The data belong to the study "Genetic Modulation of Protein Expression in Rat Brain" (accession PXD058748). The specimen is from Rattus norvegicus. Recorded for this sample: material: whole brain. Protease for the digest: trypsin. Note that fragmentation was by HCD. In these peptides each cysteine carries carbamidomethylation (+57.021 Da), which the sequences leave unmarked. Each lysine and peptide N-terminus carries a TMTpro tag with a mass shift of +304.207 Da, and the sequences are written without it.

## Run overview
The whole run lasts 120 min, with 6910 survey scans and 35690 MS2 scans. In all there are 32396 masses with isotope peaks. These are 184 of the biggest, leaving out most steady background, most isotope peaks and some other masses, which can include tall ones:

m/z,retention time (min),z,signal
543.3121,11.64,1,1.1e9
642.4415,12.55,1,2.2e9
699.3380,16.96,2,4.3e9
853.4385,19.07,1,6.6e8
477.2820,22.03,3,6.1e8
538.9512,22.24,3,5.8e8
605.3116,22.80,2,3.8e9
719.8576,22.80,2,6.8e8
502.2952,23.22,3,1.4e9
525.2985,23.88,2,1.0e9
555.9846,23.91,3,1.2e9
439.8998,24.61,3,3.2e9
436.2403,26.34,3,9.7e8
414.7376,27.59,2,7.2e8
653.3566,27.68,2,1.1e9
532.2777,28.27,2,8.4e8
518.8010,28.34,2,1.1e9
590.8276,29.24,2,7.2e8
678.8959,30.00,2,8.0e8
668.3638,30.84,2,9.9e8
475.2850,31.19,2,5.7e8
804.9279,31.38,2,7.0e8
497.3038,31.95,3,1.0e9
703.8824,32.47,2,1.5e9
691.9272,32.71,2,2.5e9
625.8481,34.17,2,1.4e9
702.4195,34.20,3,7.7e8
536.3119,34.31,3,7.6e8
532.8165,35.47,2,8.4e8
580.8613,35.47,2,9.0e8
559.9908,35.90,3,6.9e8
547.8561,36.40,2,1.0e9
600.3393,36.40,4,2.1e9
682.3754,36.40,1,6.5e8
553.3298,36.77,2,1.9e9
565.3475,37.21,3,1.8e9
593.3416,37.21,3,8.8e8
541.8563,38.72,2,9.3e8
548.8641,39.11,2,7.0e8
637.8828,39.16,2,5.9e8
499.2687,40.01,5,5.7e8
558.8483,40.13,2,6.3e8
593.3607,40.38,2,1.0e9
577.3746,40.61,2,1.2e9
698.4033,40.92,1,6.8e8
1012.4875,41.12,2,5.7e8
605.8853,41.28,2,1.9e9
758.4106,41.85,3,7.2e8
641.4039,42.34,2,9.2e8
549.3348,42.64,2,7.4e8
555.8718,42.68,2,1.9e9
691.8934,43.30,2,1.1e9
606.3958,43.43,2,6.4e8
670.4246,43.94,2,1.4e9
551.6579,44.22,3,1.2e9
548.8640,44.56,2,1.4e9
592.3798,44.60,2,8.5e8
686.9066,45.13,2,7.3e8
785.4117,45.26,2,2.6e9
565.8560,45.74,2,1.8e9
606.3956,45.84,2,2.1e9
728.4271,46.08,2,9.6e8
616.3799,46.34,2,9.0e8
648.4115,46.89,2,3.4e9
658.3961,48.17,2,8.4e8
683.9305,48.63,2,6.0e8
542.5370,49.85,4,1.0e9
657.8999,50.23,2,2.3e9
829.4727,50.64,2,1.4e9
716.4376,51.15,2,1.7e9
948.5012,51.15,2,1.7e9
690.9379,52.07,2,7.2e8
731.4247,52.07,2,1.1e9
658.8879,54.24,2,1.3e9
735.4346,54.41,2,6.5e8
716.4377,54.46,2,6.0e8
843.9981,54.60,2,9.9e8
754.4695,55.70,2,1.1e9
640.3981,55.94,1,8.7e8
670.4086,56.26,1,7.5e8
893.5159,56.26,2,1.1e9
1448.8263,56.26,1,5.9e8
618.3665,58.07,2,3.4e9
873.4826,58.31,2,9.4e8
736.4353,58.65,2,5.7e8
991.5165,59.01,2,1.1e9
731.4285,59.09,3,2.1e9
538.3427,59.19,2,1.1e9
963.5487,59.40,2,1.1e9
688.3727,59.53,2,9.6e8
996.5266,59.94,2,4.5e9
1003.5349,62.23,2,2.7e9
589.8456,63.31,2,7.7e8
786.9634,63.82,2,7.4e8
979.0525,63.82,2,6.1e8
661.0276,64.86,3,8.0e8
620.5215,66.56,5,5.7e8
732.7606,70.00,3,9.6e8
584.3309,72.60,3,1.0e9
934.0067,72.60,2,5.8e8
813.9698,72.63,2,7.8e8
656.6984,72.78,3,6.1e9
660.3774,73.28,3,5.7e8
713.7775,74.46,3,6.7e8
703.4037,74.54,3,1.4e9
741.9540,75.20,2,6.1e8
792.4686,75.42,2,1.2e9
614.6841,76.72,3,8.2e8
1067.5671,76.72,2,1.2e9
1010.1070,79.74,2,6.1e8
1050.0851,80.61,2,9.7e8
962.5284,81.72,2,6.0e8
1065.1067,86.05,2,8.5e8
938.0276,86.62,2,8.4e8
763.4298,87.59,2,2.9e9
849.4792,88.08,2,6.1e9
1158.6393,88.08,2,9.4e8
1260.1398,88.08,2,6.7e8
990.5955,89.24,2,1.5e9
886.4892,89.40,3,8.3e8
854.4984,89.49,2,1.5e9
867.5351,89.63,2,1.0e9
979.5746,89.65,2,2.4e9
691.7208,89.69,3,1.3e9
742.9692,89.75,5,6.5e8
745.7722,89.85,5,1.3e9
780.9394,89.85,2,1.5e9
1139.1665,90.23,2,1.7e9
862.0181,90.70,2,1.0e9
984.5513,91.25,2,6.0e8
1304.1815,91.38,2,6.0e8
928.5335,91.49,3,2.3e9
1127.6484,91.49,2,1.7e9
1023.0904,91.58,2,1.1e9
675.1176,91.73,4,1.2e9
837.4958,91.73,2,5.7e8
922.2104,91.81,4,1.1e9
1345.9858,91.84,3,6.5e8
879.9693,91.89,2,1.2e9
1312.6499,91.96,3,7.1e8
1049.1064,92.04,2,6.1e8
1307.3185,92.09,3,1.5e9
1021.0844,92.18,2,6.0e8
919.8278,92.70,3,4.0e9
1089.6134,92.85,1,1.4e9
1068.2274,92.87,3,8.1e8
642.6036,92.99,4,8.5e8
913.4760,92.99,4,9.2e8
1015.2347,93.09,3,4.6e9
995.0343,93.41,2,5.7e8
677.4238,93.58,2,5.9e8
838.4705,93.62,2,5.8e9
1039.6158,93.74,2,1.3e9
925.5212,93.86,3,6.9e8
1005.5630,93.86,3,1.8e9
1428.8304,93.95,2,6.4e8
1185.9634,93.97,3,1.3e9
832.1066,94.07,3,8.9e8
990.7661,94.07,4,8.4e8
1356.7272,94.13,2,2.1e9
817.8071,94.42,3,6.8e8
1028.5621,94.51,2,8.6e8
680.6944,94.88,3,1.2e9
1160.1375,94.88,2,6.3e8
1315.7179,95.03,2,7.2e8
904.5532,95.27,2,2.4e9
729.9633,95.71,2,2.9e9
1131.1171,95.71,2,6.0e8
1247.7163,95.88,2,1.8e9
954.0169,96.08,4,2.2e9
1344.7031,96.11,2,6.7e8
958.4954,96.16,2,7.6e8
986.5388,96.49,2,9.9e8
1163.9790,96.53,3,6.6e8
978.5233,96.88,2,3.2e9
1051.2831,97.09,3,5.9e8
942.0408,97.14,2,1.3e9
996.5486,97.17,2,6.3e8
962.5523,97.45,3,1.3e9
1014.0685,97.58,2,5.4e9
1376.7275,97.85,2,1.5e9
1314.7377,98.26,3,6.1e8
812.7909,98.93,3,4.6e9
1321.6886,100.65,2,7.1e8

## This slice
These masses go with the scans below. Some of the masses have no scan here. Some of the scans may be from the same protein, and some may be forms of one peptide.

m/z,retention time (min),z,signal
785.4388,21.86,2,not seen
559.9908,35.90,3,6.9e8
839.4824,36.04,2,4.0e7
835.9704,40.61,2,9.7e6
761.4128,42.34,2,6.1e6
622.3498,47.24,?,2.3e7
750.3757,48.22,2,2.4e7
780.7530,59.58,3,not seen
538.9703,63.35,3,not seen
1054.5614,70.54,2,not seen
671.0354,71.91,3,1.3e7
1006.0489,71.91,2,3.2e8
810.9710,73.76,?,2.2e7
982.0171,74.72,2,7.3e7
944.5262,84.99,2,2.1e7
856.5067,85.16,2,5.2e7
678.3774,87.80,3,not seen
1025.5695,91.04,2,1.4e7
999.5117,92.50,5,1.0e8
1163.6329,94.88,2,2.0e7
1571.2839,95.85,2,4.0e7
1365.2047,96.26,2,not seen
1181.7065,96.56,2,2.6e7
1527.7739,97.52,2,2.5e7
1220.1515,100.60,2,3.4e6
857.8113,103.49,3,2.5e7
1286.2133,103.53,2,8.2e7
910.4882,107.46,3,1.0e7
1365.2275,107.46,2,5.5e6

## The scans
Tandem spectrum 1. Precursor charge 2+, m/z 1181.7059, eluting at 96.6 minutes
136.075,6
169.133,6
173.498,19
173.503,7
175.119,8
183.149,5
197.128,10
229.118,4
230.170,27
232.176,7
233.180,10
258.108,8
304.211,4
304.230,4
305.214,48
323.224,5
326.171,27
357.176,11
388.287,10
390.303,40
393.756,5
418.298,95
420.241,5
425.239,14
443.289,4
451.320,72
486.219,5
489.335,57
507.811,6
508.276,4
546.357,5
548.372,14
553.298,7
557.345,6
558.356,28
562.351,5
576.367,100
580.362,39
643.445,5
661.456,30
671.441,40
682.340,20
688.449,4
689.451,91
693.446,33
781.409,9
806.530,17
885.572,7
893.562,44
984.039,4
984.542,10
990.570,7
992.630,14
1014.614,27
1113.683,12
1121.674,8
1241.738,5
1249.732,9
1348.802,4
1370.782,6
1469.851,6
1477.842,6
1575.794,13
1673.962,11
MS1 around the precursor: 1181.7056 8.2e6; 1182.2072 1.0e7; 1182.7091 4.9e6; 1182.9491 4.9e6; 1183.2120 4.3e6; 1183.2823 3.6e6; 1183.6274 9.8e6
Top hit: IASLPVEVQEVSLLEK (prob. 99%)
Ions assigned:
- 576.367: b3
- 418.298: b1
- 689.451: b4
- 451.320: y1
- 489.335: b2
- 305.214: tag ion
- 893.562: y5
- 671.441: b4-H2O
- 390.303: a1
- 580.362: y2
- 693.446: y3
- 661.456: a4
- 558.356: b3-H2O
- 1014.614: b7
- 326.171: int. PVE
- 682.340: int. PVEVQE
- 806.530: y4
- 425.239: int. PVEV
- 548.372: a3
- 992.630: y6
- 1113.683: b8
- 1673.962: y12
- 357.176: int. EVQ
- 197.128: int. PV
- 1249.732: y8
- 258.108: int. QE
- 1121.674: y7
- 885.572: b6
- 553.298: int. PVEVQ
- 169.133: int. PV-CO
- 1370.782: b10
- 1477.842: y10
- 1469.851: b11
- 1241.738: b9
- 562.351: y2-H2O
- 486.219: int. EVQE
- 1348.802: y9
- 229.118: int. VE

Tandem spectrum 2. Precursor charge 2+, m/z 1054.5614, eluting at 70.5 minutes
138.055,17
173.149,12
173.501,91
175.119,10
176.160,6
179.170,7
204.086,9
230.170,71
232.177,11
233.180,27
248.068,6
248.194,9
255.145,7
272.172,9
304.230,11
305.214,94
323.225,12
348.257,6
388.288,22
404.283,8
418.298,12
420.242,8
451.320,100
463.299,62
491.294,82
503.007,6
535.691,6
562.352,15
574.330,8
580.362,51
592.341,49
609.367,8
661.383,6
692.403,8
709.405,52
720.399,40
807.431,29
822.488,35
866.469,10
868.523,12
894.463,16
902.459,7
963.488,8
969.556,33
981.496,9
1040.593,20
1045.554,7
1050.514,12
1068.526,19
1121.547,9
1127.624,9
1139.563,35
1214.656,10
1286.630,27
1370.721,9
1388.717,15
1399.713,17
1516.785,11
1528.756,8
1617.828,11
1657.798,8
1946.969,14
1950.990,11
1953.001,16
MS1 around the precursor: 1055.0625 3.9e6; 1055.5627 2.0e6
Top hit: WTQSSSSAFLEEK (prob. 99%)
Ions assigned:
- 451.320: y1
- 305.214: tag ion
- 491.294: b1
- 463.299: a1
- 709.405: y3
- 580.362: y2
- 592.341: b2
- 720.399: b3
- 822.488: y4
- 1139.563: b8
- 969.556: y5
- 807.431: b4
- 1286.630: b9
- 1040.593: y6
- 1068.526: b7
- 1399.713: b10
- 894.463: b5
- 1388.717: y10
- 562.352: y2-H2O
- 1050.514: b7-H2O
- 1516.785: y11
- 1617.828: y12
- 1214.656: y8
- 866.469: a5
- 981.496: b6
- 1127.624: y7
- 1370.721: y10-H2O
- 1121.547: b8-H2O
- 692.403: a3
- 963.488: b6-H2O
- 1528.756: b11
- 1657.798: b12
- 574.330: b2-H2O
- 1045.554: parent-H2O^2+

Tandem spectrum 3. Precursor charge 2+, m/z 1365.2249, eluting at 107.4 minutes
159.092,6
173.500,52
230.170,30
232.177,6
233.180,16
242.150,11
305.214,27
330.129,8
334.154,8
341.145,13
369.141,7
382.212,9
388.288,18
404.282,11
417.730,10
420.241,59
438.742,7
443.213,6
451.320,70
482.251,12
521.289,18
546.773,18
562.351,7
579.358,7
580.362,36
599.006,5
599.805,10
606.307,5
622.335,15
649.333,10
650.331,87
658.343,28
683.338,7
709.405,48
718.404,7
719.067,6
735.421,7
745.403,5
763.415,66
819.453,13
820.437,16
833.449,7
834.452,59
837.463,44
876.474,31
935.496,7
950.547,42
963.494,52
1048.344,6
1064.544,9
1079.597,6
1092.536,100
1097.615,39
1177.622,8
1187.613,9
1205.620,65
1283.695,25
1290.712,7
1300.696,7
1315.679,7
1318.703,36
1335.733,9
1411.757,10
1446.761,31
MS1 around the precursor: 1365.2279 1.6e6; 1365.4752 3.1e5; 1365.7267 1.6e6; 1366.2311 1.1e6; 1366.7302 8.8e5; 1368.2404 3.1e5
Top hit: DTELAEELLQWFLQEEK (prob. 99%)
Ions assigned:
- 1092.536: b7
- 650.331: b3
- 451.320: y1
- 763.415: b4
- 1205.620: b8
- 834.452: b5
- 420.241: b1
- 963.494: b6
- 709.405: y3
- 837.463: y4
- 950.547: y5
- 1097.615: y6
- 1318.703: b9
- 580.362: y2
- 1446.761: b10
- 305.214: tag ion
- 1283.695: y7
- 521.289: b2
- 820.437: y4-NH3
- 622.335: a3
- 819.453: y4-H2O
- 242.150: int. LQ
- 1411.757: y8
- 1187.613: b8-H2O
- 1064.544: a7
- 330.129: int. AEE
- 1177.622: a8
- 334.154: int. WF
- 735.421: a4
- 935.496: a6
- 1300.696: b9-H2O
- 562.351: y2-H2O
- 1290.712: a9
- 443.213: int. ELAE
- 159.092: immonium W
- 1079.597: y6-H2O
- 745.403: b4-H2O

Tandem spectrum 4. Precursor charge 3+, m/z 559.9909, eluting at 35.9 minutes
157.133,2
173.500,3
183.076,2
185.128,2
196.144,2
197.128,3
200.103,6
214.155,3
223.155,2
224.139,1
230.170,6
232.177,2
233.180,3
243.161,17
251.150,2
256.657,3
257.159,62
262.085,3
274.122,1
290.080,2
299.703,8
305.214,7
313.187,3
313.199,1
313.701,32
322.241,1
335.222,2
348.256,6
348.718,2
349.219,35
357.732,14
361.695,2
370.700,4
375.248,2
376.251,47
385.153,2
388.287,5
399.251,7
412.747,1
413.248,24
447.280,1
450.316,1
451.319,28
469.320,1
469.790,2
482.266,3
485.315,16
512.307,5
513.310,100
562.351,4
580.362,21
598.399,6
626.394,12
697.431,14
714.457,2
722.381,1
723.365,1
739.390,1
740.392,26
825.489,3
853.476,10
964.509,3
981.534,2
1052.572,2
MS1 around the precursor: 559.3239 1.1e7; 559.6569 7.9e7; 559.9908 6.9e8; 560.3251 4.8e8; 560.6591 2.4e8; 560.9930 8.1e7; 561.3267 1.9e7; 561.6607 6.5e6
Top hit: AHIAQLCEK (prob. 99%)
Ions assigned:
- 513.310: b2
- 257.159: b2^2+
- 376.251: b1
- 349.219: b4^2+
- 313.701: b3^2+
- 451.319: y1
- 740.392: y3
- 413.248: b5^2+
- 580.362: y2
- 485.315: a2
- 697.431: b4
- 626.394: b3
- 853.476: y4
- 305.214: tag ion
- 598.399: a3
- 200.103: int. AQ
- 348.256: a1
- 562.351: y2-H2O
- 370.700: y3^2+
- 825.489: b5
- 262.085: int. CE-CO
- 313.187: int. IAQ
- 482.266: y5-H2O^2+
- 964.509: y5-NH3
- 361.695: y3-H2O^2+
- 290.080: int. CE
- 1052.572: y6
- 981.534: y5
- 223.155: int. HI-CO
- 251.150: int. HI
- 469.790: b6^2+
- 185.128: int. IA
- 157.133: int. IA-CO
- 274.122: int. LC
- 723.365: y3-NH3
- 722.381: y3-H2O

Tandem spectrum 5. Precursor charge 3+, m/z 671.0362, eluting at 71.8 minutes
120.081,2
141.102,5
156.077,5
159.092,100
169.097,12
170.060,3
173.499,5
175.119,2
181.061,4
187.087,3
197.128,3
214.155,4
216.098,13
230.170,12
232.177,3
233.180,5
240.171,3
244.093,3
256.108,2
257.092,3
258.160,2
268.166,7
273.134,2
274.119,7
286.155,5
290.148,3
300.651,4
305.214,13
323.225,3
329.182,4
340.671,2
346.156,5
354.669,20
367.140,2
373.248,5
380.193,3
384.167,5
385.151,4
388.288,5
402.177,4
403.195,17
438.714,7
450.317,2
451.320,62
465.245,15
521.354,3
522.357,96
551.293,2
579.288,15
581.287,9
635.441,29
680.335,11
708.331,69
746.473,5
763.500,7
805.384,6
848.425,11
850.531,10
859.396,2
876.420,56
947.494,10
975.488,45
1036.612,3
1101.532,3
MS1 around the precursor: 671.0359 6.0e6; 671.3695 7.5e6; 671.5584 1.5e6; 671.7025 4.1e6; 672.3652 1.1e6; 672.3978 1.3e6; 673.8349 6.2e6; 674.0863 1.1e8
Top hit: CNEPAVWSQLAK (prob. 99%)
Ions assigned:
- 159.092: immonium W
- 522.357: y2
- 708.331: b3
- 451.320: y1
- 876.420: b5
- 975.488: b6
- 635.441: y3
- 465.245: b1
- 579.288: b2
- 216.098: int. SQ
- 305.214: tag ion
- 169.097: int. PA
- 848.425: a5
- 680.335: a3
- 850.531: y5
- 947.494: a6
- 268.166: int. PAV
- 763.500: y4
- 274.119: int. WS
- 805.384: b4
- 746.473: y4-NH3
- 384.167: int. WSQ-H2O
- 141.102: int. PA-CO
- 286.155: int. VW
- 402.177: int. WSQ
- 329.182: int. SQL
- 244.093: int. NE
- 1036.612: y6
- 258.160: int. VW-CO
- 859.396: b5-NH3
- 551.293: a2
- 256.108: int. WS-H2O

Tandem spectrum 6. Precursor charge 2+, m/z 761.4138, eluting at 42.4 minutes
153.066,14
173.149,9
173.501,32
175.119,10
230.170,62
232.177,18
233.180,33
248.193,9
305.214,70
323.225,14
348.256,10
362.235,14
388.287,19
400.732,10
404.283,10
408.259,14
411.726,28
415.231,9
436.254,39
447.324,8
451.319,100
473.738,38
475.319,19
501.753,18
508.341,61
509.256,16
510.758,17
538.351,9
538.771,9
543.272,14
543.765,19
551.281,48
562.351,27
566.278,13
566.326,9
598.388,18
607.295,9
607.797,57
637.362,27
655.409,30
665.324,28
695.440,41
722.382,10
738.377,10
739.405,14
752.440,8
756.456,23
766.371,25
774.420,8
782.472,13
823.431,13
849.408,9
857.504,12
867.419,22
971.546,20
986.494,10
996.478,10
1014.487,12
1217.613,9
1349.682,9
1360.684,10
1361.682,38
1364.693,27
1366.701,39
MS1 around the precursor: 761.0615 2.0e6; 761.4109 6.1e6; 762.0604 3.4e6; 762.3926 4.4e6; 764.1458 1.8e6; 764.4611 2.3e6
Top hit: MDNTTFGK (prob. 99%)
Ions assigned:
- 451.319: y1
- 305.214: tag ion
- 508.341: y2
- 551.281: b2
- 436.254: b1
- 655.409: y3
- 665.324: b3
- 766.371: b4
- 756.456: y4
- 867.419: b5
- 971.546: y6
- 408.259: a1
- 1014.487: b6
- 857.504: y5
- 738.377: a4
- 996.478: b6-H2O
- 986.494: a6
- 849.408: b5-H2O

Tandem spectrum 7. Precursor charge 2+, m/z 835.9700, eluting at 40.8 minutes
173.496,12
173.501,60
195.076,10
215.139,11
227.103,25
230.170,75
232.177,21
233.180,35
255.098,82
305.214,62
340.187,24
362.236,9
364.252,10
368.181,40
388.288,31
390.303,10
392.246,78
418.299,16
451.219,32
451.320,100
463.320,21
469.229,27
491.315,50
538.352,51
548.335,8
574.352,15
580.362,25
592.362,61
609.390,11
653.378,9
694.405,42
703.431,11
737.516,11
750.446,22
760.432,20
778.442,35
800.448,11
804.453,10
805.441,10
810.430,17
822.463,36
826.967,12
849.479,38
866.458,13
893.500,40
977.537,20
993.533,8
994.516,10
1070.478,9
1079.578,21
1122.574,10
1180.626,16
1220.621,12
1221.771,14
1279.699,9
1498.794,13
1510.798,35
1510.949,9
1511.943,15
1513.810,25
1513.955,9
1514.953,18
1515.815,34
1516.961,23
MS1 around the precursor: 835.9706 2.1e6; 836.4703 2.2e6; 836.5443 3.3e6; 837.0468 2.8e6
Top hit: SVTWAQNEK (prob. 99%)
Ions assigned:
- 451.320: y1
- 392.246: b1
- 305.214: tag ion
- 592.362: b3
- 491.315: b2
- 694.405: y3
- 893.500: y5
- 849.479: b5
- 822.463: y4
- 778.442: b4
- 580.362: y2
- 750.446: a4
- 463.320: a2
- 1079.578: y6
- 977.537: b6
- 760.432: b4-H2O
- 1180.626: y7
- 574.352: b3-H2O
- 826.967: parent-H2O^2+
- 1220.621: b8
- 805.441: y4-NH3
- 804.453: y4-H2O
- 364.252: a1
- 1279.699: y8

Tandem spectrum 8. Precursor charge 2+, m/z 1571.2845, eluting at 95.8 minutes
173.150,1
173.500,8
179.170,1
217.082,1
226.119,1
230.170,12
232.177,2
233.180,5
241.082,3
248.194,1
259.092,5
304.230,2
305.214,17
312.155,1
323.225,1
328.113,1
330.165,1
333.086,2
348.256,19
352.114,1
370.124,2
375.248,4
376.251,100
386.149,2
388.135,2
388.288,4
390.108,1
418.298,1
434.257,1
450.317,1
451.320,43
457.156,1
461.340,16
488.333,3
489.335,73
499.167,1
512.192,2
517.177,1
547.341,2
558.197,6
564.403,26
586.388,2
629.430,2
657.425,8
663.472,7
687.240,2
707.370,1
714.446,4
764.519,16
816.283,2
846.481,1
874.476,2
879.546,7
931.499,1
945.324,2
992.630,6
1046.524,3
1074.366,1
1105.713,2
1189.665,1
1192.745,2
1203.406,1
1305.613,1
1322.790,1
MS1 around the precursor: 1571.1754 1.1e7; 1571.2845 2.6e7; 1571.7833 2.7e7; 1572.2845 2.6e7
Top hit: AIPAGCGDEEEEEEESILDTVLK (prob. 99%)
Ions assigned:
- 376.251: b1
- 489.335: b2
- 451.320: y1
- 564.403: y2
- 348.256: a1
- 305.214: tag ion
- 764.519: y4
- 461.340: a2
- 657.425: b4
- 879.546: y5
- 663.472: y3
- 992.630: y6
- 558.197: int. PAGCGD
- 259.092: int. EE
- 714.446: b5
- 241.082: int. EE-H2O
- 1046.524: b8
- 1192.745: y8
- 388.135: int. EEE
- 370.124: int. EEE-H2O
- 386.149: int. PAGC
- 629.430: a4
- 874.476: b6
- 1105.713: y7
- 333.086: int. CGD
- 586.388: b3
- 226.119: int. PAG
- 517.177: int. EEEE
- 330.165: int. ESI
- 846.481: a6
- 312.155: int. ESI-H2O
- 390.108: int. GCGD
- 931.499: b7
- 217.082: int. ES

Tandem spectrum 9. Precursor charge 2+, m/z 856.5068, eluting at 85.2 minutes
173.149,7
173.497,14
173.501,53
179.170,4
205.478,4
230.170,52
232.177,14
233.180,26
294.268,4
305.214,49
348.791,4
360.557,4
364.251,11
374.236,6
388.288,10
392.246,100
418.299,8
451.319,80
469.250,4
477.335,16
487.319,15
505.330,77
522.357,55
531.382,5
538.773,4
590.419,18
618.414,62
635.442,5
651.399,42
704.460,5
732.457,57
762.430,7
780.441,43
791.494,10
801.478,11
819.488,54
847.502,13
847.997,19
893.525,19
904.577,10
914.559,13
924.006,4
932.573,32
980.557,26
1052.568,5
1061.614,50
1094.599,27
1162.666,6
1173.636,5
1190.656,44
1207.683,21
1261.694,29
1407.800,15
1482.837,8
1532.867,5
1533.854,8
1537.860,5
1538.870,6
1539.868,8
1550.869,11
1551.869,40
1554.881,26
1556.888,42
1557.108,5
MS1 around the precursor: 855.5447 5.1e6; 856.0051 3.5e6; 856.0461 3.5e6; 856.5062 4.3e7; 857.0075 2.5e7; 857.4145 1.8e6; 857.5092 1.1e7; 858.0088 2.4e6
Top hit: SLLNSLEEAK (prob. 99%)
Ions assigned:
- 392.246: b1
- 451.319: y1
- 505.330: b2
- 618.414: b3
- 732.457: b4
- 522.357: y2
- 819.488: b5
- 1061.614: b7
- 305.214: tag ion
- 1190.656: b8
- 780.441: y4
- 651.399: y3
- 932.573: b6
- 1261.694: b9
- 1094.599: y7
- 980.557: y6
- 1207.683: y8
- 847.997: parent-NH3^2+
- 893.525: y5
- 590.419: a3
- 477.335: a2
- 487.319: b2-H2O
- 914.559: b6-H2O
- 847.502: parent-H2O^2+
- 364.251: a1
- 801.478: b5-H2O
- 904.577: a6
- 791.494: a5
- 762.430: y4-H2O
- 1162.666: a8
- 704.460: a4
- 1173.636: b8-NH3

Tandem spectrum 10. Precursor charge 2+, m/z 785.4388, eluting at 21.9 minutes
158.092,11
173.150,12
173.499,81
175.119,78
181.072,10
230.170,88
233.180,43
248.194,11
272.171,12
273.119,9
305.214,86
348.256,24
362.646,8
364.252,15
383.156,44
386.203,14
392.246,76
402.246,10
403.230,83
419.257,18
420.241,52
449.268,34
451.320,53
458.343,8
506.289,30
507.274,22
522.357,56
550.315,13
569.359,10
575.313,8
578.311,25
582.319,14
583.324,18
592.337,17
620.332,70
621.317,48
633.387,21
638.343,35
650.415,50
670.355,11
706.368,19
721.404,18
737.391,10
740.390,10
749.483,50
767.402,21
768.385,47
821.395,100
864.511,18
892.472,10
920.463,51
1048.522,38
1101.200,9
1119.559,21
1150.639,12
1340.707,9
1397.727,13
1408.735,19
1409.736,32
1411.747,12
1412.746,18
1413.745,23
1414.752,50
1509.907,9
Top hit: DSAQDVQAK (prob. 99%)
Ions assigned:
- 821.395: b5
- 305.214: tag ion
- 392.246: a1
- 522.357: y2
- 451.320: y1
- 420.241: b1
- 920.463: b6
- 749.483: y4
- 650.415: y3
- 1048.522: b7
- 578.311: b3
- 507.274: b2
- 633.387: y3-NH3
- 1119.559: b8
- 706.368: b4
- 864.511: y5
- 550.315: a3
- 1150.639: y8
- 892.472: a6

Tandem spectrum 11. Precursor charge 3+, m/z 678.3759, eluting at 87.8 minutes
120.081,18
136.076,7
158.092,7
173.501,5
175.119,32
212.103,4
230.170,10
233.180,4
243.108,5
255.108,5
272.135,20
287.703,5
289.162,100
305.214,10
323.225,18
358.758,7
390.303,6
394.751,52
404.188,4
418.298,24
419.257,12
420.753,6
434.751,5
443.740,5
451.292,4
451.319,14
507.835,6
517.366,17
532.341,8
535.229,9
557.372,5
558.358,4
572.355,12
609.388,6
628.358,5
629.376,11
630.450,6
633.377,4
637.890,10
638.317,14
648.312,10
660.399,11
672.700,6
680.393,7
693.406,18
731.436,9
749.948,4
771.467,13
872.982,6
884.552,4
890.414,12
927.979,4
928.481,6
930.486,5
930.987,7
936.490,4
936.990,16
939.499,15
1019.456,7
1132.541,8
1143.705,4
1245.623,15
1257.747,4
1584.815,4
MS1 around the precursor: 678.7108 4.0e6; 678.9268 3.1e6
Top hit: IRVDILENQLMDNR (prob. 99%)
Ions assigned:
- 289.162: y2
- 394.751: b4^2+
- 175.119: y1
- 418.298: b1
- 272.135: y2-NH3
- 693.406: b9^2+
- 1245.623: y10
- 771.467: b4-NH3
- 572.355: b7^2+
- 890.414: y7
- 629.376: b8^2+
- 305.214: tag ion
- 648.312: y5
- 535.229: y4
- 1132.541: y9
- 1019.456: y8
- 158.092: y1-NH3
- 390.303: a1
- 507.835: b6^2+
- 672.700: parent-NH3^3+
- 872.982: b12^2+
- 557.372: b2-NH3
- 287.703: b2^2+
- 243.108: int. NQ
- 749.948: b10^2+
- 404.188: y3
- 1257.747: b8
- 884.552: b5-NH3
- 451.292: b5^2+
- 1143.705: b7

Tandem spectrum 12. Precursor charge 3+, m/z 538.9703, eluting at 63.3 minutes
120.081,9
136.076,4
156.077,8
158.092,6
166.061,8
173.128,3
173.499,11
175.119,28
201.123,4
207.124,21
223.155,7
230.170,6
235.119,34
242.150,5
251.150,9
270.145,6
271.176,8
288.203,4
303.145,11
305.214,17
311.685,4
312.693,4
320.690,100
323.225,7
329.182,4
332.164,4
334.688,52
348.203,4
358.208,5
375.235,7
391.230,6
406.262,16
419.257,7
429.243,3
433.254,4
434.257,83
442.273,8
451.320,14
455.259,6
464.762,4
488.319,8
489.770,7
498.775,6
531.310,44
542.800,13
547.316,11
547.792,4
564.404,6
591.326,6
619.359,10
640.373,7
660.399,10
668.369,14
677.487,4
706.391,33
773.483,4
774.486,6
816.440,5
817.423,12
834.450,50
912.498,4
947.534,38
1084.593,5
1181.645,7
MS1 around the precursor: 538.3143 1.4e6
Top hit: EPHLQSMLSLR (prob. 99%)
Ions assigned:
- 434.257: b1
- 334.688: b3^2+
- 834.450: y7
- 531.310: b2
- 947.534: y8
- 235.119: int. PH
- 706.391: y6
- 175.119: y1
- 207.124: int. PH-CO
- 305.214: tag ion
- 406.262: a1
- 668.369: b3
- 542.800: y9^2+
- 817.423: y7-NH3
- 619.359: y5
- 251.150: int. HL
- 488.319: y4
- 271.176: y2-NH3
- 1181.645: y10
- 223.155: int. HL-CO
- 375.235: y3
- 489.770: b6-H2O^2+
- 640.373: a3
- 498.775: b6^2+
- 591.326: y10^2+
- 391.230: b4^2+
- 455.259: b5^2+
- 158.092: y1-NH3
- 1084.593: y9
- 358.208: y3-NH3
- 242.150: int. LQ
- 816.440: y7-H2O
- 201.123: int. LS
- 288.203: y2
- 348.203: int. PHL
- 332.164: int. SML
- 329.182: int. LQS
- 173.128: int. LS-CO

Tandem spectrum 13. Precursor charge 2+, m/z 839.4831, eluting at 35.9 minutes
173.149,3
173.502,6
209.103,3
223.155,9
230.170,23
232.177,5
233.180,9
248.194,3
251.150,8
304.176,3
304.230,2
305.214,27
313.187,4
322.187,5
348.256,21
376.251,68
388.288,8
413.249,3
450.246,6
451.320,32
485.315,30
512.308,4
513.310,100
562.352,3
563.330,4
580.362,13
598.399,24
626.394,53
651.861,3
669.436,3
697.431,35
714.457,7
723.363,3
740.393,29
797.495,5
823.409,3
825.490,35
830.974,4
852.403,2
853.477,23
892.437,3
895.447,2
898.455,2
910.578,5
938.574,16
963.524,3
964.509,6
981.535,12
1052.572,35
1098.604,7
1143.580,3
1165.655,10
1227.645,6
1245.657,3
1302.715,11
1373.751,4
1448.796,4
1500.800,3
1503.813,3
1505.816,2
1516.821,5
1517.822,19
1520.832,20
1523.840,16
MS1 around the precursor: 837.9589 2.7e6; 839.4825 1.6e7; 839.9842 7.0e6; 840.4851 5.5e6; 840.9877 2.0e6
The same neutral mass as scan 4, in a different charge state and at about the same time. Shared peaks include that scan's b5, b5^2+, y1, y2, y3, y4, y5 and y6.
Top hit: AHIAQLCEK (prob. 99%)
Ions assigned:
- 513.310: b2
- 376.251: b1
- 626.394: b3
- 697.431: b4
- 825.490: b5
- 1052.572: y6
- 451.320: y1
- 485.315: a2
- 740.393: y3
- 305.214: tag ion
- 598.399: a3
- 853.477: y4
- 348.256: a1
- 938.574: b6
- 580.362: y2
- 981.535: y5
- 1302.715: y8
- 1165.655: y7
- 223.155: int. HI-CO
- 251.150: int. HI
- 1098.604: b7
- 964.509: y5-NH3
- 1227.645: b8
- 450.246: int. HIAQ
- 797.495: a5
- 322.187: int. HIA
- 910.578: a6
- 563.330: y2-NH3
- 313.187: int. IAQ
- 830.974: parent-NH3^2+
- 651.861: y8^2+
- 413.249: b5^2+
- 669.436: a4
- 723.363: y3-NH3
- 963.524: y5-H2O
- 562.352: y2-H2O

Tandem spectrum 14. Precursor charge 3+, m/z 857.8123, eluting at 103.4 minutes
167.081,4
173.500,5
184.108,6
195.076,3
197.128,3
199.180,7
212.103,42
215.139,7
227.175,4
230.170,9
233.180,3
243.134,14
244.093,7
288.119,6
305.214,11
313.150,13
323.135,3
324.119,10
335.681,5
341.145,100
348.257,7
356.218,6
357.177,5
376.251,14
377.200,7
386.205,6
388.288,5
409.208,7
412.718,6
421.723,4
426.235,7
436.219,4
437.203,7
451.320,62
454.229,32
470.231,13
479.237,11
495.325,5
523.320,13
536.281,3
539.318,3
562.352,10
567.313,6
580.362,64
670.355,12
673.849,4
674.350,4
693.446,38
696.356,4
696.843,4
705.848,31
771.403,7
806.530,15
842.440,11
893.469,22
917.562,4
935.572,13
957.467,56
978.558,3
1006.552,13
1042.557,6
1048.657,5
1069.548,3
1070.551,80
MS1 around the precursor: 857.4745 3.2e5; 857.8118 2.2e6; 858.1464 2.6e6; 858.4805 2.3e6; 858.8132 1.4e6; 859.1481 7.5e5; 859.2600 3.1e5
Top hit: AFM[Oxidation]TADLPNELIELLEK (prob. 99%)
Ions assigned:
- 341.145: int. PNE
- 1070.551: b7
- 580.362: y2
- 451.320: y1
- 957.467: b6
- 212.103: int. PN
- 693.446: y3
- 454.229: int. LPNE
- 893.469: b6-CH4SO
- 806.530: y4
- 376.251: b1
- 243.134: int. EL
- 523.320: b2
- 1006.552: b7-CH4SO
- 935.572: y5
- 670.355: b3
- 842.440: b5
- 305.214: tag ion
- 562.352: y2-H2O
- 215.139: int. EL-CO
- 199.180: int. LI-CO
- 771.403: b4
- 348.257: a1
- 244.093: int. NE
- 1042.557: a7
- 356.218: int. ELI
- 184.108: int. PN-CO
- 567.313: int. PNELI
- 288.119: int. TAD
- 1048.657: y6
- 495.325: a2
- 357.177: int. NEL
- 696.356: int. PNELIE
- 227.175: int. LI
- 917.562: y5-H2O
- 323.135: int. PNE-H2O

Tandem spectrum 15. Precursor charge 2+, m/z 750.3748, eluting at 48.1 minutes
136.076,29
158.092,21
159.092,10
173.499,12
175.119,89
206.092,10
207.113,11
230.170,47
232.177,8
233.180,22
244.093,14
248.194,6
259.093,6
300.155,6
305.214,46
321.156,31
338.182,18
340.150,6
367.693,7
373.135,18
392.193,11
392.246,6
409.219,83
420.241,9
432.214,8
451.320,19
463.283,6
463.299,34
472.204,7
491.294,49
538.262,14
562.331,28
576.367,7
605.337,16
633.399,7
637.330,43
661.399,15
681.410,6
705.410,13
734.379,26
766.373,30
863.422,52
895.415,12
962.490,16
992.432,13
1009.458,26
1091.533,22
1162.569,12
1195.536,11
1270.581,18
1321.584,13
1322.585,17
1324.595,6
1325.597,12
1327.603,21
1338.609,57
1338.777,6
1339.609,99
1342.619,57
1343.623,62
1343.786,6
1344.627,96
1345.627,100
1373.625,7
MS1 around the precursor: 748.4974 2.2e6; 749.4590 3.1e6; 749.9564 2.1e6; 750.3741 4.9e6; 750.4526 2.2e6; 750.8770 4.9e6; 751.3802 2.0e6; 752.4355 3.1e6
Top hit: WNEEVEAYR (prob. 99%)
Ions assigned:
- 175.119: y1
- 409.219: y3
- 863.422: b4
- 491.294: b1
- 305.214: tag ion
- 637.330: y5
- 463.299: a1
- 321.156: y2-NH3
- 766.373: y6
- 136.076: immonium Y
- 734.379: b3
- 1009.458: y8
- 1091.533: b6
- 158.092: y1-NH3
- 373.135: int. NEE
- 338.182: y2
- 962.490: b5
- 605.337: b2
- 244.093: int. NE
- 538.262: y4
- 992.432: y8-NH3
- 895.415: y7
- 1162.569: b7
- 392.193: y3-NH3
- 159.092: immonium W
- 472.204: int. NEEV
- 300.155: int. VEA
- 259.093: int. EE

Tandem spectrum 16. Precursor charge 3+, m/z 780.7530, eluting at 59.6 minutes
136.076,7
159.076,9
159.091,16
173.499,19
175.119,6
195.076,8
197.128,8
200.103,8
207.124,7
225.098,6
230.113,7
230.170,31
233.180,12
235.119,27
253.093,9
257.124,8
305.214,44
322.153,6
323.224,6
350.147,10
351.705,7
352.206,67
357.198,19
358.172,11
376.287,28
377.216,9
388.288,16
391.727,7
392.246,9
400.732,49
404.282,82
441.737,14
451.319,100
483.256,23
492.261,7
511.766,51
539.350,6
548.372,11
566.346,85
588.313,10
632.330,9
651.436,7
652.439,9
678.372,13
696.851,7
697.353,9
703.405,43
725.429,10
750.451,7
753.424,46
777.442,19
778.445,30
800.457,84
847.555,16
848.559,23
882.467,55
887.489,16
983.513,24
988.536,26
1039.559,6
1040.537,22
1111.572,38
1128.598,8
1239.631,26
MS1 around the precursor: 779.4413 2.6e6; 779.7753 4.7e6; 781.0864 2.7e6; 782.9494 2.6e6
Top hit: VYWETGAQITSPHDK (prob. 99%)
Ions assigned:
- 451.319: y1
- 566.346: y2
- 800.457: y4
- 404.282: b1
- 352.206: y3^2+
- 882.467: b4
- 400.732: y4^2+
- 753.424: b3
- 305.214: tag ion
- 703.405: y3
- 1111.572: b7
- 376.287: a1
- 235.119: int. PH
- 988.536: y6
- 1239.631: b8
- 983.513: b5
- 1040.537: b6
- 887.489: y5
- 159.091: immonium W
- 358.172: int. TGAQ
- 350.147: int. YW
- 725.429: a3
- 159.076: int. TG
- 253.093: int. HD
- 200.103: int. AQ
- 257.124: int. GAQ
- 391.727: y4-H2O^2+
- 136.076: immonium Y
- 230.113: int. TGA
- 207.124: int. PH-CO
- 539.350: a2
- 225.098: int. HD-CO
- 322.153: int. SPH
Probably mixed in: SAASGVPYHSEVPVSLK (3+, m/z 779.44): y3 651.436, b5 678.372, b6 777.442, y5 847.555

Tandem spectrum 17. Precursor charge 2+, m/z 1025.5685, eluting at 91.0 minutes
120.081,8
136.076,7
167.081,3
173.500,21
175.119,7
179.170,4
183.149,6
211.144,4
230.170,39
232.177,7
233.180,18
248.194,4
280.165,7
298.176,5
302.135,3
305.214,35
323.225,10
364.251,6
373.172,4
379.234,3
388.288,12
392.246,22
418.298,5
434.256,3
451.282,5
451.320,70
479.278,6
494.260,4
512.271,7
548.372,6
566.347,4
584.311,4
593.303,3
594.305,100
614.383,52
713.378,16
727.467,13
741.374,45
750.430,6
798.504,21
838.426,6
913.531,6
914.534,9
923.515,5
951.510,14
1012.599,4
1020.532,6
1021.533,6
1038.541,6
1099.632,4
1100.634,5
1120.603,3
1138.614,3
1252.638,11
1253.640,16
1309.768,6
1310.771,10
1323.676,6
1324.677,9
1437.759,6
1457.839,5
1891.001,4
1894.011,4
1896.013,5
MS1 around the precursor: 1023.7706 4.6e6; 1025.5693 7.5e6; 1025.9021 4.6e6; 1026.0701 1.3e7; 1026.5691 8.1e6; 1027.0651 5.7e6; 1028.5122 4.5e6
Top hit: SSDFPLSVDAIYK (prob. 99%)
Ions assigned:
- 594.305: b3
- 451.320: y1
- 614.383: y2
- 741.374: b4
- 305.214: tag ion
- 392.246: b1
- 798.504: y4
- 713.378: a4
- 1253.640: b9 isotope
- 951.510: b6
- 727.467: y3
- 1252.638: b9
- 1310.771: y9 isotope
- 1324.677: b10 isotope
- 120.081: immonium F
- 280.165: int. PLS-H2O
- 512.271: int. PLSVD
- 136.076: immonium Y
- 1309.768: y9
- 1323.676: b10
- 1021.533: b7-H2O isotope
- 913.531: y5
- 1020.532: b7-H2O
- 479.278: b2
- 364.251: a1
- 838.426: b5
- 183.149: int. PL-CO
- 1038.541: b7
- 1100.634: y7 isotope
- 923.515: a6
- 451.282: a2
- 298.176: int. PLS
- 373.172: int. SVDA
- 1012.599: y6
- 1099.632: y7
- 211.144: int. PL
- 302.135: int. SVD

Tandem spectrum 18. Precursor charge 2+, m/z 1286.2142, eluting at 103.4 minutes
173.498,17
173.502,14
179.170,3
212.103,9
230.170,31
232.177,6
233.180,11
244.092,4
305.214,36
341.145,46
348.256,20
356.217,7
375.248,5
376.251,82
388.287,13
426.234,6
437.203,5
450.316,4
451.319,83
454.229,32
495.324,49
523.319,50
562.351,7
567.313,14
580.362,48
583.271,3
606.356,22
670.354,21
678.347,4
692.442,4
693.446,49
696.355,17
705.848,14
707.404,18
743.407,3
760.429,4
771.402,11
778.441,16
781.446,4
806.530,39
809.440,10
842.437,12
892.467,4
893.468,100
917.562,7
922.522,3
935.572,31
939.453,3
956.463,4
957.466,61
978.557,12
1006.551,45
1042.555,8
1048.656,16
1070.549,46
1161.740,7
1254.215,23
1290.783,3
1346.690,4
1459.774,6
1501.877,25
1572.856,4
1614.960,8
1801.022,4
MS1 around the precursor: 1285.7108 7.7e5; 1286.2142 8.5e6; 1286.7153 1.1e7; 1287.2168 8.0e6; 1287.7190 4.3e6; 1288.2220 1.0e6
The same neutral mass as scan 14, at another charge and at about the same time. Recurring here: scan 14's b6, b7, y1, y2, y3, y4, y5 and y6.
Top hit: AFM[Oxidation]TADLPNELIELLEK (prob. 99%)
Ions assigned:
- 893.468: b6-CH4SO
- 451.319: y1
- 376.251: b1
- 957.466: b6
- 523.319: b2
- 495.324: a2
- 693.446: y3
- 580.362: y2
- 341.145: int. PNE
- 1070.549: b7
- 1006.551: b7-CH4SO
- 806.530: y4
- 305.214: tag ion
- 454.229: int. LPNE
- 935.572: y5
- 1501.877: y10
- 1254.215: parent-CH4SO^2+
- 606.356: b3-CH4SO
- 670.354: b3
- 348.256: a1
- 707.404: b4-CH4SO
- 696.355: int. PNELIE
- 1048.656: y6
- 778.441: b5-CH4SO
- 567.313: int. PNELI
- 842.437: b5
- 771.402: b4
- 212.103: int. PN
- 1614.960: y11
- 1042.555: a7
- 1161.740: y7
- 356.217: int. ELI
- 917.562: y5-H2O
- 562.351: y2-H2O
- 1459.774: b11-CH4SO
- 1572.856: b12-CH4SO
- 1346.690: b10-CH4SO
- 244.092: int. NE
- 1801.022: y13
- 1290.783: y8
- 743.407: a4
- 939.453: b6-H2O

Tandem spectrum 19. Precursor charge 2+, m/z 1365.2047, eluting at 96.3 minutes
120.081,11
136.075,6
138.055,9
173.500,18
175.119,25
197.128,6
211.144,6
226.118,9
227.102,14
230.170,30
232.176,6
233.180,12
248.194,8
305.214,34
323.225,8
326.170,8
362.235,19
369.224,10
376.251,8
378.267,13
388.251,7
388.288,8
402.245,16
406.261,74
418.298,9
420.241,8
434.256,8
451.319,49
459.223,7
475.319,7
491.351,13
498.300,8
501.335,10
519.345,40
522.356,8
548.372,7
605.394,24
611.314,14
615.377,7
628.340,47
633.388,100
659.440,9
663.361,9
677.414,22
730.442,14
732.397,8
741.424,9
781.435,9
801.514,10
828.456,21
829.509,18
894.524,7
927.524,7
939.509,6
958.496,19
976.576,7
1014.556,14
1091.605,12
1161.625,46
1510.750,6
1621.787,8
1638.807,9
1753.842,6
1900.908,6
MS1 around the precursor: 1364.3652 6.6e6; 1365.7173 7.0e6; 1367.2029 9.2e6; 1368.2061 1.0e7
Top hit: TLNPVFDQSFDFSVSLPEVQR (prob. 99%)
Ions assigned:
- 633.388: b3
- 406.261: b1
- 628.340: y5
- 1161.625: y10
- 519.345: b2
- 305.214: tag ion
- 175.119: y1
- 605.394: a3
- 828.456: y7
- 829.509: b5
- 402.245: y3
- 730.442: b4
- 611.314: y5-NH3
- 1014.556: y9
- 227.102: int. PE
- 491.351: a2
- 378.267: a1
- 1091.605: b7
- 120.081: immonium F
- 501.335: b2-H2O
- 801.514: a5
- 1638.807: y14
- 741.424: y6
- 326.170: int. PEV
- 1621.787: y14-NH3
- 927.524: y8
- 976.576: b6
- 459.223: int. PVFD
- 615.377: b3-H2O
- 1510.750: y13
- 1753.842: y15
- 1900.908: y16
- 197.128: int. PV
- 211.144: int. LP

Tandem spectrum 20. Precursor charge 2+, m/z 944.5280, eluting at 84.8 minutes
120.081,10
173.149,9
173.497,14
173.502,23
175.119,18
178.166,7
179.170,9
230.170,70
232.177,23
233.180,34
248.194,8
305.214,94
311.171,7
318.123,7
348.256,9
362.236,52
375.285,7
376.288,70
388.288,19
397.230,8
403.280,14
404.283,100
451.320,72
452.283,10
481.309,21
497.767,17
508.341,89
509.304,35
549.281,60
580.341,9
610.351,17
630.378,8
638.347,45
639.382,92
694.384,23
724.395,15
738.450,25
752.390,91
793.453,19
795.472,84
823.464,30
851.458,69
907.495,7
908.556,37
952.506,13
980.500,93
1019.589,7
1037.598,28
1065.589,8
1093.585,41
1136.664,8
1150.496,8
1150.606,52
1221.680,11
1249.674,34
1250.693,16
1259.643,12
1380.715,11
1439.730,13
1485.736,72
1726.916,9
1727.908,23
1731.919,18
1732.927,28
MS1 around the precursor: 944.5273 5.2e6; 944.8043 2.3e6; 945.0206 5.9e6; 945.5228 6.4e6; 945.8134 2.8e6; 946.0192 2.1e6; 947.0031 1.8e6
Top hit: GFENVELGVMGK (prob. 99%)
Ions assigned:
- 305.214: tag ion
- 980.500: b6
- 639.382: y3
- 752.390: b4
- 508.341: y2
- 795.472: y5
- 451.320: y1
- 851.458: b5
- 362.236: b1
- 1150.606: b8
- 638.347: b3
- 1093.585: b7
- 908.556: y6
- 509.304: b2
- 1249.674: b9
- 823.464: a5
- 1037.598: y7
- 738.450: y4
- 481.309: a2
- 610.351: a3
- 724.395: a4
- 952.506: a6
- 1221.680: a9
- 1380.715: b10
- 120.081: immonium F
- 1136.664: y8
- 1065.589: a7
- 1019.589: y7-H2O

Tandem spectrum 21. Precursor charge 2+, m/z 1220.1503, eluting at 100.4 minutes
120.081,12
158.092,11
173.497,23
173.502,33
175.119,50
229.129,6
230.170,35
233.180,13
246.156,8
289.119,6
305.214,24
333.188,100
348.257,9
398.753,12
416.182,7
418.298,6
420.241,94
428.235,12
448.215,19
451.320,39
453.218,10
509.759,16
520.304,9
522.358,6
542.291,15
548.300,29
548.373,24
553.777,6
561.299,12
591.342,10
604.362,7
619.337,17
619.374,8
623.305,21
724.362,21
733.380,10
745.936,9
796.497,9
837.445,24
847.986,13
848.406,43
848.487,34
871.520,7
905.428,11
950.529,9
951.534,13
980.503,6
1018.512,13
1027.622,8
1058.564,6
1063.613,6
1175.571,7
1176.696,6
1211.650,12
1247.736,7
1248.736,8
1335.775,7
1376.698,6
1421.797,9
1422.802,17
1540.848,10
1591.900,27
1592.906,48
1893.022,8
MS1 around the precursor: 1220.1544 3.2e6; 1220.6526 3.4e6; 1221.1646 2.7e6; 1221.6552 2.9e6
Top hit: DQANDGLSSALLILYLDSAR (prob. 99%)
Ions assigned:
- 333.188: y3
- 420.241: b1
- 175.119: y1
- 1592.906: y15 isotope
- 848.406: b5
- 548.300: b2
- 1591.900: y15
- 305.214: tag ion
- 837.445: y7
- 724.362: y6
- 448.215: y4
- 619.337: b3
- 1018.512: b7
- 561.299: y5
- 1211.650: parent-NH3^2+
- 905.428: b6
- 158.092: y1-NH3
- 591.342: a3
- 733.380: b4
- 950.529: y8
- 520.304: a2
- 1421.797: y13
- 246.156: y2
- 1248.736: y11 isotope
- 1247.736: y11
- 1176.696: y10
- 1376.698: b11
- 1063.613: y9
- 229.129: y2-NH3

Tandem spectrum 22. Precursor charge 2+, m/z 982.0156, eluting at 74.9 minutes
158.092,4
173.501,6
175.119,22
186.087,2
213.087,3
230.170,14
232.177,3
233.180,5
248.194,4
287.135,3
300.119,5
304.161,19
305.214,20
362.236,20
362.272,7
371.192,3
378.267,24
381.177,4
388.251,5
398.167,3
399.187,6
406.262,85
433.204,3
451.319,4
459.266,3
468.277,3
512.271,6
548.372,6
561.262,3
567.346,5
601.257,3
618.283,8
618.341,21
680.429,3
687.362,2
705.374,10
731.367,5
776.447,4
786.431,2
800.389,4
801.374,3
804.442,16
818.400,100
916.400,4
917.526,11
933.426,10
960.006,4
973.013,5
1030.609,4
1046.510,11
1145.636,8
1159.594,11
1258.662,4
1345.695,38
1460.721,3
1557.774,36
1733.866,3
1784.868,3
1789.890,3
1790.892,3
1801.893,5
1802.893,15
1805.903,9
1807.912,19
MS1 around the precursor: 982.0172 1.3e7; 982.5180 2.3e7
Top hit: TPDSVIIDSLGQEER (prob. 99%)
Ions assigned:
- 818.400: y7
- 406.262: b1
- 1345.695: y12
- 1557.774: y14
- 378.267: a1
- 175.119: y1
- 618.341: b3
- 305.214: tag ion
- 304.161: y2
- 804.442: b5
- 1159.594: y10
- 917.526: b6
- 1046.510: y9
- 705.374: b4
- 933.426: y8
- 1145.636: b8
- 618.283: y5
- 512.271: int. PDSVI
- 399.187: int. PDSV
- 973.013: parent-H2O^2+
- 300.119: int. PDS
- 731.367: y6
- 1030.609: b7
- 158.092: y1-NH3
- 776.447: a5
- 916.400: y8-NH3
- 1258.662: y11
- 800.389: y7-H2O
- 1460.721: y13
- 213.087: int. PD
- 801.374: y7-NH3
- 601.257: y5-NH3
- 561.262: y4
- 287.135: y2-NH3
- 433.204: y3
- 186.087: int. GQ
- 687.362: b4-H2O
- 786.431: b5-H2O

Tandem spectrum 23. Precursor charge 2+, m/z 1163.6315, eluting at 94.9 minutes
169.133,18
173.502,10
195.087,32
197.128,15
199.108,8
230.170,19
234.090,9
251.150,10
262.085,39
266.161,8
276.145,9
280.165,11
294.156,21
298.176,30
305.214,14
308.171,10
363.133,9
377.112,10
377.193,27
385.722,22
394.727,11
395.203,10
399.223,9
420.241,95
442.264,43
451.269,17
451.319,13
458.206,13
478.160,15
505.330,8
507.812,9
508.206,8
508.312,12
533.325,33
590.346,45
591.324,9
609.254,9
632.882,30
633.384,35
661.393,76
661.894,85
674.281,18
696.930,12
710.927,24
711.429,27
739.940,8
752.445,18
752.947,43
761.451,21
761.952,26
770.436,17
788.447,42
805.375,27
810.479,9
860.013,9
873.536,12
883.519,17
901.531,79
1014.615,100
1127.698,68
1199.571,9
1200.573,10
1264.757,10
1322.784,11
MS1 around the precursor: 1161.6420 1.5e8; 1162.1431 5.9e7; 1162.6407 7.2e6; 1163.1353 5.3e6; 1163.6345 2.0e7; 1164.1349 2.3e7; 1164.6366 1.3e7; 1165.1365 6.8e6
Top hit: DLGPTLLIHGVTPVTCTDL (prob. 99%)
Ions assigned:
- 1014.615: b7
- 420.241: b1
- 661.894: b10^2+ isotope
- 901.531: b6
- 661.393: b10^2+
- 1127.698: b8
- 590.346: b3
- 788.447: b5
- 262.085: int. TC
- 633.384: b9^2+ isotope
- 533.325: b2
- 195.087: int. HG
- 298.176: int. VTP
- 632.882: b9^2+
- 805.375: y7
- 711.429: b11^2+ isotope
- 761.952: b12^2+ isotope
- 710.927: b11^2+
- 294.156: int. HGV
- 761.451: b12^2+
- 169.133: int. PV-CO
- 674.281: int. PVTCTD
- 752.445: b12-H2O^2+
- 770.436: b5-H2O
- 883.519: b6-H2O
- 478.160: int. TCTD
- 197.128: int. PV
- 305.214: tag ion
- 458.206: int. PVTC
- 873.536: a6
- 280.165: int. VTP-H2O
- 308.171: int. IHG
- 1264.757: b9
- 1200.573: y11 isotope
- 395.203: int. HGVT
- 251.150: int. IH
- 377.112: int. CTD
- 609.254: y5
- 399.223: int. TPVT
- 363.133: int. TCT
- 1199.571: y11
- 234.090: int. TC-CO
- 505.330: a2
- 508.206: y4
- 199.108: int. PT

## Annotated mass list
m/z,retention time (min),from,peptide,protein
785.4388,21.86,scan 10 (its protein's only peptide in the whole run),DSAQDVQAK,Flii (rests on one peptide)
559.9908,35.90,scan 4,AHIAQLCEK,Cltc
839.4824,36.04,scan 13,AHIAQLCEK,Cltc
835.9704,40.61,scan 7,SVTWAQNEK,Grm5
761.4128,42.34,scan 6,MDNTTFGK,Tanc2
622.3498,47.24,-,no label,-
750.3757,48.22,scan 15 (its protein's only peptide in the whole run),WNEEVEAYR,Apoa1 (rests on one peptide)
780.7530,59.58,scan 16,VYWETGAQITSPHDK,Pgm2l1
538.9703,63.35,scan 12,EPHLQSMLSLR,Tanc2
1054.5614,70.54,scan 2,WTQSSSSAFLEEK,Sacs
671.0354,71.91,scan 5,CNEPAVWSQLAK,Cltc
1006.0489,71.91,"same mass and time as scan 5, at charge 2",CNEPAVWSQLAK,Cltc
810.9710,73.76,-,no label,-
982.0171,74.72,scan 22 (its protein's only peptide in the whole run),TPDSVIIDSLGQEER,Atp8a1 (rests on one peptide)
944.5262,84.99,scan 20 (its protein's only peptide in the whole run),GFENVELGVMGK,Fam177a1 (rests on one peptide)
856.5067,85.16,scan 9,SLLNSLEEAK,Clu
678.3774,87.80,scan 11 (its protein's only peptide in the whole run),IRVDILENQLMDNR,Gstm7 (rests on one peptide)
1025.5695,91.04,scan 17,SSDFPLSVDAIYK,Sacs
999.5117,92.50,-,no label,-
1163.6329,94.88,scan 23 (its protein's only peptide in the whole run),DLGPTLLIHGVTPVTCTDL,Slc12a9 (rests on one peptide)
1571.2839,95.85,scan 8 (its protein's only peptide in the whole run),AIPAGCGDEEEEEEESILDTVLK,Cplx2 (rests on one peptide)
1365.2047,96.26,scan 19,TLNPVFDQSFDFSVSLPEVQR,Esyt2
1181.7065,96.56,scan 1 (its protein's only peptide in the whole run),IASLPVEVQEVSLLEK,Regulation of nuclear pre-mRNA domain-containing protein 1A (A6J2K6) (rests on one peptide)
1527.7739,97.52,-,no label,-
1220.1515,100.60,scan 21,DQANDGLSSALLILYLDSAR,Esyt2
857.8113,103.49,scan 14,AFM[Oxidation]TADLPNELIELLEK,Cltc
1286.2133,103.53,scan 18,AFM[Oxidation]TADLPNELIELLEK,Cltc
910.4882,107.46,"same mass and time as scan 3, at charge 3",DTELAEELLQWFLQEEK,Cltc
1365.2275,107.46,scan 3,DTELAEELLQWFLQEEK,Cltc

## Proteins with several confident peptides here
- Scans 2 and 17: 2 peptides of Sacsin (Sacs, D4A1D3). These scans cover residues 519-531 and 3454-3466 of its 4590 residues.
- Scans 3, 4, 5, 13, 14 and 18: 4 peptides of Clathrin heavy chain 1 (Cltc, P11442). These scans cover residues 611-619, 994-1010, 1102-1113 and 1546-1562 of its 1675 residues.
- Scans 6 and 12: 2 peptides of Protein TANC2 (Tanc2, F1LTE0). These scans cover residues 495-505 and 634-641 of its 1992 residues.
- Scans 19 and 21: 2 peptides of Extended synaptotagmin 2 (Esyt2, A0ABK0L8J3). These scans cover residues 451-470 and 826-846 of its 900 residues.